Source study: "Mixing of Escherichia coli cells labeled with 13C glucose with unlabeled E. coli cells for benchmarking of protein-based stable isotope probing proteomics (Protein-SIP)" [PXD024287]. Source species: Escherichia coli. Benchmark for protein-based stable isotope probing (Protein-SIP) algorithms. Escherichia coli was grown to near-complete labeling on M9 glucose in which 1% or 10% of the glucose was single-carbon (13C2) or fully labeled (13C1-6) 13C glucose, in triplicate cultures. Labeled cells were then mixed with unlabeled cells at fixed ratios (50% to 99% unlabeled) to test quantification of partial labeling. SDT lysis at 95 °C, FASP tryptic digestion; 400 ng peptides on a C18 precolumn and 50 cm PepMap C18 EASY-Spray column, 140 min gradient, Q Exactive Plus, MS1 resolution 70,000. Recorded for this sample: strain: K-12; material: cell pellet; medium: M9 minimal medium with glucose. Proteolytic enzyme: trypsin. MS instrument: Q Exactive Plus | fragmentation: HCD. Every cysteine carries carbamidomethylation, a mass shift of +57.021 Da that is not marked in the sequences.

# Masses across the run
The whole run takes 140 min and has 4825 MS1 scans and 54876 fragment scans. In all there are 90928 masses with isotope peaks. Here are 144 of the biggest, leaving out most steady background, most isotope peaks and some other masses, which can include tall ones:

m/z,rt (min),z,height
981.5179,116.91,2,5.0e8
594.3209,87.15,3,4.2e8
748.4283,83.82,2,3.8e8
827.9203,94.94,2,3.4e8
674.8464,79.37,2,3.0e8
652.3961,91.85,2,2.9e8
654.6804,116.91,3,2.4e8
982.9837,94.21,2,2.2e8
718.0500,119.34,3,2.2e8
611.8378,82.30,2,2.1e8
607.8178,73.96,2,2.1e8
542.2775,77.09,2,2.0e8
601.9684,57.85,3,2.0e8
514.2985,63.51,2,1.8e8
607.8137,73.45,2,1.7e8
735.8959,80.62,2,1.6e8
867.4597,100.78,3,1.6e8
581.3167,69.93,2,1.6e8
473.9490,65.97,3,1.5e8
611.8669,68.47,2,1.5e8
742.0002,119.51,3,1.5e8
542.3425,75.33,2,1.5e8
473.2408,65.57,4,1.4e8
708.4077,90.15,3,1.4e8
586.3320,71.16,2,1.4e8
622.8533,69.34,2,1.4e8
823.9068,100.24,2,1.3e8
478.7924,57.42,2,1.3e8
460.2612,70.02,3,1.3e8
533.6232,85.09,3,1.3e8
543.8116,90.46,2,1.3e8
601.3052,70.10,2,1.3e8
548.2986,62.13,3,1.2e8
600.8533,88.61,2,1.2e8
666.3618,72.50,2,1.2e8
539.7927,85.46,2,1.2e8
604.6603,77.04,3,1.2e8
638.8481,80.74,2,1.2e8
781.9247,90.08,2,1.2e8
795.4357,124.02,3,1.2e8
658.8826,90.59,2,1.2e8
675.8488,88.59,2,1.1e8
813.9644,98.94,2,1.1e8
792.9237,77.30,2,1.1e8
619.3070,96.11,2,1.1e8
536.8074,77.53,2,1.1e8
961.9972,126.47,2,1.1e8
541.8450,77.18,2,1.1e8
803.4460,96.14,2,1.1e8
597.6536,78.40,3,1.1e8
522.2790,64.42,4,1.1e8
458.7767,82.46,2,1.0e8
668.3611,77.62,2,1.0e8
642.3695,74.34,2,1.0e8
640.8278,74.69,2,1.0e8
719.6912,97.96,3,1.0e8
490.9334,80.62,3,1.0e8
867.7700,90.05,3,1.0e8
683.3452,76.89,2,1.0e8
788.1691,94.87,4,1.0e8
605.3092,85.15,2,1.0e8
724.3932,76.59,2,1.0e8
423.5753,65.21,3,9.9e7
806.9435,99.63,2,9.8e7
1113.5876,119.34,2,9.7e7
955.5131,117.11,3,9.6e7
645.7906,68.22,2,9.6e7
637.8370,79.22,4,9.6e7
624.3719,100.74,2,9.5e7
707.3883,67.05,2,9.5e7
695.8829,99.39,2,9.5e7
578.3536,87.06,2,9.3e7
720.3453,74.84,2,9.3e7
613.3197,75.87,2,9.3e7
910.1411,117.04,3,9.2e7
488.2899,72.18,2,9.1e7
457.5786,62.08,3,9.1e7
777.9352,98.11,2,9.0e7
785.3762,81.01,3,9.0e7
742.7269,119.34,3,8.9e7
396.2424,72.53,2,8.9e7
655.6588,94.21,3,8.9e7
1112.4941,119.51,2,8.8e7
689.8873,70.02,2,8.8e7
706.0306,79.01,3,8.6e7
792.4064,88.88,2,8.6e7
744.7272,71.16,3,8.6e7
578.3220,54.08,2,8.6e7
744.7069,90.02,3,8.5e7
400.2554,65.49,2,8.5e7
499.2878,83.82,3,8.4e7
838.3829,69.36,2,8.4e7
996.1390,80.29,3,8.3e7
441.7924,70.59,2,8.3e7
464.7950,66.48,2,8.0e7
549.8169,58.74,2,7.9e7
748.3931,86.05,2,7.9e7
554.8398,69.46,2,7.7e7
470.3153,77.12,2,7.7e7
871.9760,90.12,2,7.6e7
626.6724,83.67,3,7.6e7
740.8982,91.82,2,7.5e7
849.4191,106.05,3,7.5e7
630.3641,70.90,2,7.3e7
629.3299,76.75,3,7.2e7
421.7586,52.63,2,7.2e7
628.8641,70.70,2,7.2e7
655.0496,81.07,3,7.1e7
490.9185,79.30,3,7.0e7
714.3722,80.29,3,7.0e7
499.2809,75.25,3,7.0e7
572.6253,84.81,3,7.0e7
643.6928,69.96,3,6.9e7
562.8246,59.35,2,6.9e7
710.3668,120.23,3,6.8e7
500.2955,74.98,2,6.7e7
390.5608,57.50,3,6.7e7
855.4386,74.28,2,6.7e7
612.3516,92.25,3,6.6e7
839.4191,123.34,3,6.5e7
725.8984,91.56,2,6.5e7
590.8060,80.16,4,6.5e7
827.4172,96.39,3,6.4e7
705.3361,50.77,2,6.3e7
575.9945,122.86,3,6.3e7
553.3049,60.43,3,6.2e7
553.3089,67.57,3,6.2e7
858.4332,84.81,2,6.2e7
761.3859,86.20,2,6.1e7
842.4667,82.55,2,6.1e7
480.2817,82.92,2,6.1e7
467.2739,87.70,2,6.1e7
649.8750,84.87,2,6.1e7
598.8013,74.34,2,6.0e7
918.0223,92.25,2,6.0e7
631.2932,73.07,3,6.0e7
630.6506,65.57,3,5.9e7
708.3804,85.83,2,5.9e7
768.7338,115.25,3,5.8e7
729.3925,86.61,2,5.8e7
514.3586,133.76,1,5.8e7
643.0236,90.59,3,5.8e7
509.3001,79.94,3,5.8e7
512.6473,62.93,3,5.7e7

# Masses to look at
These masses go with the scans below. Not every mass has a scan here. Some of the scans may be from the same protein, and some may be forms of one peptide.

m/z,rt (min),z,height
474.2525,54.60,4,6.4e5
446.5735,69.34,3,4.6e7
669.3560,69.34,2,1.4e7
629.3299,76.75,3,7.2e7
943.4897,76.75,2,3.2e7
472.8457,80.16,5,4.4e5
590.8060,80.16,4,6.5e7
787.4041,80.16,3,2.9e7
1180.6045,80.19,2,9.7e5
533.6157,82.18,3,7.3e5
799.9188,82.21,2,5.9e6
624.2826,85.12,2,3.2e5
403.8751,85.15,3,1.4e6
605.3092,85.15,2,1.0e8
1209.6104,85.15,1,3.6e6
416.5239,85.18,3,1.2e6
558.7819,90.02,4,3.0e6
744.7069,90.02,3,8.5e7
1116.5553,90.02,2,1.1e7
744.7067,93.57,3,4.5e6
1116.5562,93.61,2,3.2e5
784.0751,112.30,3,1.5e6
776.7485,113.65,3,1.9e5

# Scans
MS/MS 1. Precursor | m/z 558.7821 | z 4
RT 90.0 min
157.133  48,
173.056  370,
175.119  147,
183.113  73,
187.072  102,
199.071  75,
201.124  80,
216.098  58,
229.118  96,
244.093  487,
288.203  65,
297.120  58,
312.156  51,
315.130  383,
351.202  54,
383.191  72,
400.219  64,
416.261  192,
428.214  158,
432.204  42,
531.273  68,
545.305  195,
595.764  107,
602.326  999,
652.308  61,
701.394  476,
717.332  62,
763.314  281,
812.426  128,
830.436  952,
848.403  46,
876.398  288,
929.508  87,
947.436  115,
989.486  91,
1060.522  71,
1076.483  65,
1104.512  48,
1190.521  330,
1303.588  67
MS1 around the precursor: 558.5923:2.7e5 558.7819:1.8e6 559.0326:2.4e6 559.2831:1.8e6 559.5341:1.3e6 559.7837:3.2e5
Assignments:
175.119	y(1) +R
288.203	y(2) +I
416.261	y(3) +Q
545.305	y(4) +E
602.326	y(5) +G
701.394	y(6) +V
351.202	y(6)++
830.436	y(7) +E
929.508	y(8) +V
173.056	b(2) +DG
244.093	b(3) +A
315.130	b(4) +A
428.214	b(5) +L
1076.483	b(11)
1190.521	b(12) +N
595.764	b(12)++
652.308	b(13)++ +I
812.426	y(7)-H2O
297.120	b(4)-H2O
216.098	a(3)
400.219	a(5)
187.072	internal GE
201.124	internal VE-CO
229.118	internal VE
Call: DGAALGYSHGFNIVEVGEQIR (confidence 0.99)
Protein: Ketol-acid reductoisomerase (NADP(+)) (ilvC, P05793)

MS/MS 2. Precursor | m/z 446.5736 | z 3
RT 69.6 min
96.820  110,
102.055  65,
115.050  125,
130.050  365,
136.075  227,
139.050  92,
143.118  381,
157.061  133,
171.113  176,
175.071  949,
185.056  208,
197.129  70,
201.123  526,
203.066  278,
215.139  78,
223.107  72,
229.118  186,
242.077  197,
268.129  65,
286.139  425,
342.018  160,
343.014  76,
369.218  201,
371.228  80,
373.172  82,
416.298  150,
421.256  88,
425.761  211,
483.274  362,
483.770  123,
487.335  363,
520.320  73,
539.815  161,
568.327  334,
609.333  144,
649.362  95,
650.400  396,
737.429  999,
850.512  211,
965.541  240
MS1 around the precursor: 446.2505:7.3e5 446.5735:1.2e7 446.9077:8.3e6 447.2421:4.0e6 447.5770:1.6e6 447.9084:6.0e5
Assignments:
416.298	y(3) +LRK
487.335	y(4) +A
650.400	y(5) +Y
737.429	y(6) +S
369.218	y(6)++
850.512	y(7) +I
425.761	y(7)++
965.541	y(8) +D
483.274	y(8)++
539.815	y(9)++ +L
568.327	y(10)++ +G
203.066	b(2) +DS
373.172	b(4) +GL
185.056	b(2)-H2O
242.077	b(3)-H2O
175.071	a(2)
143.118	internal GL-CO
171.113	internal GL
201.123	internal IS
229.118	internal LD
286.139	internal GLD
136.075	imm Y
Call: DSGLDISYALRK (confidence 0.99)
Protein: Ketol-acid reductoisomerase (NADP(+)) (ilvC, P05793)

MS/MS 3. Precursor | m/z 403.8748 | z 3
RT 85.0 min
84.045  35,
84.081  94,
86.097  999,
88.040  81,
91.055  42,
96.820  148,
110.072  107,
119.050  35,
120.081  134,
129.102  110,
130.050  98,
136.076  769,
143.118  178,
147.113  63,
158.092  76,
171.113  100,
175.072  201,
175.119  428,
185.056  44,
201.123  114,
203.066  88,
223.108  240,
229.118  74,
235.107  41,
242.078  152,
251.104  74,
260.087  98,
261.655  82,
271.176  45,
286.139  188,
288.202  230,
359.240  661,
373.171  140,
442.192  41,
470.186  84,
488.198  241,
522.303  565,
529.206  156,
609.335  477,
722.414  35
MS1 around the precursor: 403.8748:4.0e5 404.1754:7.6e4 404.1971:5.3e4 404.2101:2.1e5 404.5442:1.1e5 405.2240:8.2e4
Relative to scan 2, the neutral mass is about 128.10 Da lighter. Recurring here: scan 2's b(2) and b(4). Moved by the same mass: scan 2's y(3) to 288.202 (y(2) here), y(4) to 359.240 (y(3) here), y(5) to 522.303 (y(4) here), y(6) to 609.335 (y(5) here), y(7) to 722.414 (y(6) here).
Assignments:
175.119	y(1) +R
288.202	y(2) +L
359.240	y(3) +A
522.303	y(4) +Y
261.655	y(4)++
609.335	y(5) +S
722.414	y(6) +I
203.066	b(2) +DS
260.087	b(3) +G
373.171	b(4) +L
488.198	b(5) +D
158.092	y(1)-NH3
271.176	y(2)-NH3
185.056	b(2)-H2O
242.078	b(3)-H2O
470.186	b(5)-H2O
88.040	a(1)
175.072	a(2)
143.118	internal GL-CO
171.113	internal GL
201.123	internal IS
223.108	internal SY-CO
229.118	internal LD
235.107	internal YA
251.104	internal SY
286.139	internal GLD
86.097	imm L/I
136.076	imm Y
Call: DSGLDISYALR (confidence 0.99)
Protein: Ketol-acid reductoisomerase (NADP(+)) (ilvC, P05793)

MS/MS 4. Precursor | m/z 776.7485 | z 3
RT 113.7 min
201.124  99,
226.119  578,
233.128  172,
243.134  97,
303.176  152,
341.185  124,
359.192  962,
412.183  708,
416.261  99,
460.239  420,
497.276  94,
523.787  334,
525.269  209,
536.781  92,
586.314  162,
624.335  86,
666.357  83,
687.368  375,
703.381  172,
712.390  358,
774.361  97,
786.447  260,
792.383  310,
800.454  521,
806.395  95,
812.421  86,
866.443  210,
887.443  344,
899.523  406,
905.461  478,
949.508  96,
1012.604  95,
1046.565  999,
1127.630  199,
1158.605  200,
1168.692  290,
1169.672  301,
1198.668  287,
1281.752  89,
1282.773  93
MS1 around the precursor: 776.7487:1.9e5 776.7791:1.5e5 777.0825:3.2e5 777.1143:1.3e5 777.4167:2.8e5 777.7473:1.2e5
Assignments:
359.192	y(3) +PDK
460.239	y(4) +T
687.368	y(6) +NL
800.454	y(7) +I
899.523	y(8) +V
1012.604	y(9) +L
1127.630	y(10) +D
1198.668	y(11) +A
712.390	y(13)++ +PQ
792.383	b(7)
905.461	b(8) +I
341.185	y(3)-H2O
703.381	y(13)-H2O++
774.361	b(7)-H2O
887.443	b(8)-H2O
226.119	internal PQ
243.134	internal EL
412.183	internal PQAD
525.269	internal PQADL
624.335	internal PQADLV
Call: VGTYEELIPQADLVINLTPDK (confidence 0.99)
Protein: Ketol-acid reductoisomerase (NADP(+)) (ilvC, P05793)
Apparently also in the isolation window: KVLLTLEELELPYEQILAGR (3+), giving y(3) 303.176, y(4) 416.261, y(7) 786.447, y(8) 949.508, y(9) 1046.565

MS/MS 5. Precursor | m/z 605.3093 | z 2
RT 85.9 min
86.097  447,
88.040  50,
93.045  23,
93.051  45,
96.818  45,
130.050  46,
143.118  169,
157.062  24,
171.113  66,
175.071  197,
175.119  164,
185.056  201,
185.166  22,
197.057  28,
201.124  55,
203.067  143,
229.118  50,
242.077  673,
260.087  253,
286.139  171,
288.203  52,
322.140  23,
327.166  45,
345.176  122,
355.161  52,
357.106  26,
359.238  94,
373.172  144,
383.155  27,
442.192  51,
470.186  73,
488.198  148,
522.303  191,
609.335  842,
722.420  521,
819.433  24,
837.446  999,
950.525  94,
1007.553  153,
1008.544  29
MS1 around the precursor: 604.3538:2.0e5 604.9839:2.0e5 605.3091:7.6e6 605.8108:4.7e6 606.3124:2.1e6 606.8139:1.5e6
Same neutral mass as scan 3, in a different charge state. The peaks in common include that scan's b(4), b(5), y(1), y(2), y(3), y(4), y(5) and y(6).
Assignments:
175.119	y(1) +R
288.203	y(2) +L
359.238	y(3) +A
522.303	y(4) +Y
609.335	y(5) +S
722.420	y(6) +I
837.446	y(7) +D
950.525	y(8) +L
1007.553	y(9) +G
203.067	b(2) +DS
260.087	b(3) +G
373.172	b(4) +L
488.198	b(5) +D
819.433	y(7)-H2O
185.056	b(2)-H2O
242.077	b(3)-H2O
355.161	b(4)-H2O
470.186	b(5)-H2O
88.040	a(1)
175.071	a(2)
345.176	a(4)
143.118	internal GL-CO
171.113	internal GL
201.124	internal IS
229.118	internal LD
286.139	internal GLD
322.140	internal SYA
86.097	imm L/I
Call: DSGLDISYALR (confidence 0.99)
Protein: Ketol-acid reductoisomerase (NADP(+)) (ilvC, P05793)

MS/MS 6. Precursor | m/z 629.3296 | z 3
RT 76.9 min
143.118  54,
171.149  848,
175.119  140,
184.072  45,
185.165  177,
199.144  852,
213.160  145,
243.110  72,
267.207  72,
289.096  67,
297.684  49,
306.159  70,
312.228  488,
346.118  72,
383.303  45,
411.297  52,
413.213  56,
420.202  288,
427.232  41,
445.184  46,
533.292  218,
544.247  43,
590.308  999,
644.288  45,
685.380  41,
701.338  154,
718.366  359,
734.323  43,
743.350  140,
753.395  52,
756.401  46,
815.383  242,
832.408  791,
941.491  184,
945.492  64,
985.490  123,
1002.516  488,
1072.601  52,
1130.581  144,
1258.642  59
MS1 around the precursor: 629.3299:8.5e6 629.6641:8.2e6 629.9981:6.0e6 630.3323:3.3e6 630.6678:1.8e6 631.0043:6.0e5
Assignments:
175.119	y(1) +R
306.159	y(2) +M
420.202	y(3) +N
533.292	y(4) +L
590.308	y(5) +G
718.366	y(6) +Q
832.408	y(7) +N
945.492	y(8) +L
1002.516	y(9) +G
1130.581	y(10) +Q
1258.642	y(12) +GA
199.144	b(2) +VV
312.228	b(3) +I
411.297	b(4) +V
685.380	b(7) +GCG
756.401	b(8) +A
941.491	b(10) +QG
701.338	y(6)-NH3
815.383	y(7)-NH3
985.490	y(9)-NH3
171.149	a(2)
383.303	a(4)
185.165	internal VI-CO
213.160	internal VI
243.110	internal NQ
289.096	internal CGA
346.118	internal GCGA
413.213	internal QGLN
Call: VVIVGCGAQGLNQGLNMR (confidence 0.99)
Protein: Ketol-acid reductoisomerase (NADP(+)) (ilvC, P05793)

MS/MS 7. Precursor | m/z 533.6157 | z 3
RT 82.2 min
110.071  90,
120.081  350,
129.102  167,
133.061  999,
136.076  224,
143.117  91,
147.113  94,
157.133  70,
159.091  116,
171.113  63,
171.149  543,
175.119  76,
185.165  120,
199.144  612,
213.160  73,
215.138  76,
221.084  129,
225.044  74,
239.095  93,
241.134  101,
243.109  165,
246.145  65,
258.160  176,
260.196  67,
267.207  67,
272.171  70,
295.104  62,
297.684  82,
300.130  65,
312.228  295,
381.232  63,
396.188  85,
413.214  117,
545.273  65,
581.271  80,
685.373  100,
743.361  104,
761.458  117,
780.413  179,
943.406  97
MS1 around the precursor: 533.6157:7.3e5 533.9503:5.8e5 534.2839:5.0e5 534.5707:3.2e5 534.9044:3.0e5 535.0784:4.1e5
Compared with scan 6, this peptide measures about 287.14 Da lighter. Recurring here: that scan's b(2), b(3) and b(7). Moved by the same mass: that scan's y(3) to 133.061 (y(1) here), y(4) to 246.145 (y(2) here), y(7) to 545.273 (y(5) here).
Assignments:
133.061	y(1) +N
246.145	y(2) +L
545.273	y(5) +NQG
199.144	b(2) +VV
312.228	b(3) +I
685.373	b(7)
413.214	y(4)-H2O
171.149	a(2)
143.117	internal GL-CO
171.113	internal GL
185.165	internal VI-CO
213.160	internal VI
243.109	internal NQ
300.130	internal NQG
Call: VVIVGCGAQGLNQGLN (confidence 0.90)
Protein: Ketol-acid reductoisomerase (NADP(+)) (ilvC, P05793)

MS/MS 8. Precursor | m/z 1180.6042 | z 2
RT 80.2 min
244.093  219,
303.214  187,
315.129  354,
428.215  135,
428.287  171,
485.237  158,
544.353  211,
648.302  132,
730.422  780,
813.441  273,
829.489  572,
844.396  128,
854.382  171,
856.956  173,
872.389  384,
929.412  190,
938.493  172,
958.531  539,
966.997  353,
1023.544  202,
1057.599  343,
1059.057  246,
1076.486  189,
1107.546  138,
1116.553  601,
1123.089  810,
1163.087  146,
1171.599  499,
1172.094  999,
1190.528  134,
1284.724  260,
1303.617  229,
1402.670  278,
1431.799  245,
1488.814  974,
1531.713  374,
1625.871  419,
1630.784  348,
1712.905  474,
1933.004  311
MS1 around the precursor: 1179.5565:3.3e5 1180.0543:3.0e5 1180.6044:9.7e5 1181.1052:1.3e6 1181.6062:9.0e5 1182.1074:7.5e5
Against scan 1, this peptide measures about 128.09 Da heavier. The peaks in common include that scan's b(3), b(4), b(5), b(11) and b(12). Moved by the same mass: scan 1's y(1) to 303.214 (y(2) here), y(3) to 544.353 (y(4) here), y(5) to 730.422 (y(6) here), y(6) to 829.489 (y(7) here), y(7) to 958.531 (y(8) here).
Assignments:
303.214	y(2) +RK
544.353	y(4) +QI
730.422	y(6) +GE
829.489	y(7) +V
958.531	y(8) +E
1057.599	y(9) +V
1284.724	y(11) +NI
1431.799	y(12) +F
1488.814	y(13) +G
1625.871	y(14) +H
813.441	y(14)++
1712.905	y(15) +S
856.956	y(15)++
938.493	y(16)++ +Y
1933.004	y(17) +G
966.997	y(17)++
1023.544	y(18)++ +L
1059.057	y(19)++ +A
1123.089	y(21)++ +GA
244.093	b(3) +DGA
315.129	b(4) +A
428.215	b(5) +L
485.237	b(6) +G
648.302	b(7) +Y
872.389	b(9) +SH
929.412	b(10) +G
1076.486	b(11) +F
1190.528	b(12) +N
1303.617	b(13) +I
1402.670	b(14) +V
1531.713	b(15) +E
1630.784	b(16) +V
844.396	b(17)++ +G
1107.546	b(21)++
854.382	b(9)-H2O
1171.599	precursor-H2O++
1172.094	precursor-NH3++
Call: DGAALGYSHGFNIVEVGEQIRK (confidence 0.99)
Protein: Ketol-acid reductoisomerase (NADP(+)) (ilvC, P05793)

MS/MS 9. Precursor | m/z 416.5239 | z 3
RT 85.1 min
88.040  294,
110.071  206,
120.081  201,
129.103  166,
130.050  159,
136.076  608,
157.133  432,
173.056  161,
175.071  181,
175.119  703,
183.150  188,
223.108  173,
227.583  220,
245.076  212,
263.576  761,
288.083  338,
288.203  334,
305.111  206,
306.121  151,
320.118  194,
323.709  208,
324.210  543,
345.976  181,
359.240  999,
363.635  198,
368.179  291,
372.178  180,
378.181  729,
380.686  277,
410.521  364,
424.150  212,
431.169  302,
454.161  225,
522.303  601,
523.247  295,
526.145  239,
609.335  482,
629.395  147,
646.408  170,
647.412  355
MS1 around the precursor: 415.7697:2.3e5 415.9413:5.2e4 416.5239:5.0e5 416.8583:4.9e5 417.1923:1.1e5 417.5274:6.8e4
Compared with scan 5, this peptide measures about 37.95 Da heavier. Shared peaks include that scan's y(1), y(2), y(3), y(4) and y(5). Shifted by that mass: scan 5's b(5) to 526.145.
Assignments:
175.119	y(1) +R
288.203	y(2) +L
359.240	y(3) +A
522.303	y(4) +Y
609.335	y(5) +S
523.247	y(9)++
378.181	y(10)+++ +S
526.145	b(5)
88.040	a(1)
175.071	a(2)
410.521	precursor-H2O+++
136.076	imm Y
Call: DSGLDISYALR plus a calcium ion in place of two protons (+37.947 Da), site not determined (confidence 0.90)
Protein: Ketol-acid reductoisomerase (NADP(+)) (ilvC, P05793)

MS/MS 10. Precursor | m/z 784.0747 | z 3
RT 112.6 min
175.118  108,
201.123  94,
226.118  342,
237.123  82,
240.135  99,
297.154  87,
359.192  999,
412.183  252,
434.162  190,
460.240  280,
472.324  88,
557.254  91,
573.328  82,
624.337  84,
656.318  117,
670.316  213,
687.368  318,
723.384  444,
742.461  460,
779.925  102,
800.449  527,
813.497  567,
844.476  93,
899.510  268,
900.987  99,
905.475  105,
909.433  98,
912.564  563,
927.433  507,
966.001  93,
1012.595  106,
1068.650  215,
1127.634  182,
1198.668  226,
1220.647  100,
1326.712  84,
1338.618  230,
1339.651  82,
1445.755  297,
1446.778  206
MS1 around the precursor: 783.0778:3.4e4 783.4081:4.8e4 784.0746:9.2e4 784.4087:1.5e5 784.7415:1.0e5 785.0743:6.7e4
Assignments: none
Call: none found

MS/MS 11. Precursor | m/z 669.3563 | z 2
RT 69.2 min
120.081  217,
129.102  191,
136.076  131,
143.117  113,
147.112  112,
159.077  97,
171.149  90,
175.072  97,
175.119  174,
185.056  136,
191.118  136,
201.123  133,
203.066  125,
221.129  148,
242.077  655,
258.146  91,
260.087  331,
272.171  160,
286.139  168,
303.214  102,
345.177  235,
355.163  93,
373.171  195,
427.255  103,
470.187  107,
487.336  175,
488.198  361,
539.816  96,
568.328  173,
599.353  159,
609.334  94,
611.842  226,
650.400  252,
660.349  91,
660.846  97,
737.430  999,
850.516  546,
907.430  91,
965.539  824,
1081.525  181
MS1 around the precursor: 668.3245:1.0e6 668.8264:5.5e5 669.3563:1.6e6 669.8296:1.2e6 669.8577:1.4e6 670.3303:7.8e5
The same neutral mass as scan 2, in a different charge state and at about the same time. Shared peaks include scan 2's b(4), y(4), y(5), y(6), y(7), y(8), y(9)++ and y(10)++.
Assignments:
147.112	y(1) +K
303.214	y(2) +R
487.336	y(4) +AL
650.400	y(5) +Y
737.430	y(6) +S
850.516	y(7) +I
965.539	y(8) +D
539.816	y(9)++ +L
568.328	y(10)++ +G
611.842	y(11)++ +S
203.066	b(2) +DS
260.087	b(3) +G
373.171	b(4) +L
488.198	b(5) +D
129.102	y(1)-H2O
185.056	b(2)-H2O
242.077	b(3)-H2O
355.163	b(4)-H2O
470.187	b(5)-H2O
175.072	a(2)
345.177	a(4)
660.349	precursor-H2O++
660.846	precursor-NH3++
201.123	internal IS
258.146	internal SGL
286.139	internal GLD
136.076	imm Y
Call: DSGLDISYALRK (confidence 0.99)
Protein: Ketol-acid reductoisomerase (NADP(+)) (ilvC, P05793)

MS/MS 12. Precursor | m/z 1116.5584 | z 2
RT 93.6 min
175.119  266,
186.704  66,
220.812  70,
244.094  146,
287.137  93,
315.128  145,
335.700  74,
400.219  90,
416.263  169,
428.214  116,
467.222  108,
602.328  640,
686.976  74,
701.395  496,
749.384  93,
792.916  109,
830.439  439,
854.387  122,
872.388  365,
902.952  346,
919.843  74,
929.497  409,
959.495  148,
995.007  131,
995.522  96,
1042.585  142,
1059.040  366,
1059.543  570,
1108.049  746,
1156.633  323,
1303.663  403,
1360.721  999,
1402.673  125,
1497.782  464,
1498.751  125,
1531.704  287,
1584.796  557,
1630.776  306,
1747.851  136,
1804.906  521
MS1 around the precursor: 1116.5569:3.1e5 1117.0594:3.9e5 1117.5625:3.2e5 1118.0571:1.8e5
Same neutral mass as scan 1, at another charge, but 4 min later. Shared peaks include that scan's b(4), b(5), y(1), y(3), y(5), y(6), y(7) and y(8).
Assignments:
175.119	y(1) +R
416.263	y(3) +QI
602.328	y(5) +GE
701.395	y(6) +V
830.439	y(7) +E
929.497	y(8) +V
1042.585	y(9) +I
1156.633	y(10) +N
1360.721	y(12) +GF
1497.782	y(13) +H
749.384	y(13)++
1584.796	y(14) +S
792.916	y(14)++
1747.851	y(15) +Y
1804.906	y(16) +G
902.952	y(16)++
959.495	y(17)++ +L
995.007	y(18)++ +A
1059.040	y(20)++ +GA
244.094	b(3) +DGA
315.128	b(4) +A
428.214	b(5) +L
872.388	b(9)
1402.673	b(14)
1531.704	b(15) +E
1630.776	b(16) +V
467.222	b(6)-H2O
854.387	b(9)-H2O
287.137	a(4)
400.219	a(5)
1108.049	precursor-NH3++
1059.543	y(20)++ isotope
Call: DGAALGYSHGFNIVEVGEQIR (confidence 0.99)
Protein: Ketol-acid reductoisomerase (NADP(+)) (ilvC, P05793)

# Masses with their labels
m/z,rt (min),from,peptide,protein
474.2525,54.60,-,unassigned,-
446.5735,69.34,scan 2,DSGLDISYALRK,ilvC
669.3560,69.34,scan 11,DSGLDISYALRK,ilvC
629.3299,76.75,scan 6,VVIVGCGAQGLNQGLNMR,ilvC
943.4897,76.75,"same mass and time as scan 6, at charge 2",VVIVGCGAQGLNQGLNMR,ilvC
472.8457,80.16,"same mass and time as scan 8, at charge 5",DGAALGYSHGFNIVEVGEQIRK,ilvC
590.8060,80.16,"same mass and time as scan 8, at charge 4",DGAALGYSHGFNIVEVGEQIRK,ilvC
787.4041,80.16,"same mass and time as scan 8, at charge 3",DGAALGYSHGFNIVEVGEQIRK,ilvC
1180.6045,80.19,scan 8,DGAALGYSHGFNIVEVGEQIRK,ilvC
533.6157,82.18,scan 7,VVIVGCGAQGLNQGLN,ilvC
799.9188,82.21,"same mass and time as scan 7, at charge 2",VVIVGCGAQGLNQGLN,ilvC
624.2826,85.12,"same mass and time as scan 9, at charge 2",DSGLDISYALR with a calcium ion in place of two protons (+37.947 Da); the site is not settled,ilvC
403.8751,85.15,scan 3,DSGLDISYALR,ilvC
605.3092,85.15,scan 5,DSGLDISYALR,ilvC
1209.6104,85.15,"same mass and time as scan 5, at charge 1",DSGLDISYALR,ilvC
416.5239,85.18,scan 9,"DSGLDISYALR plus a calcium ion in place of two protons (+37.947 Da), site not determined",ilvC
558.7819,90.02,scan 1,DGAALGYSHGFNIVEVGEQIR,ilvC
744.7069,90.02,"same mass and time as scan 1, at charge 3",DGAALGYSHGFNIVEVGEQIR,ilvC
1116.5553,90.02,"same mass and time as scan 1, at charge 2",DGAALGYSHGFNIVEVGEQIR,ilvC
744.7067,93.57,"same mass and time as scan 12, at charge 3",DGAALGYSHGFNIVEVGEQIR,ilvC
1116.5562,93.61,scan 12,DGAALGYSHGFNIVEVGEQIR,ilvC
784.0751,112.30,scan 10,unassigned,-
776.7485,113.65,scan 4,VGTYEELIPQADLVINLTPDK,ilvC

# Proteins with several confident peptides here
- Scans 1, 2, 3, 4, 5, 6, 7, 8, 9, 11 and 12: 7 peptides of Ketol-acid reductoisomerase (NADP(+)) (ilvC, P05793). These scans cover residues 40-69, 89-109 and 124-145 of its 491 residues.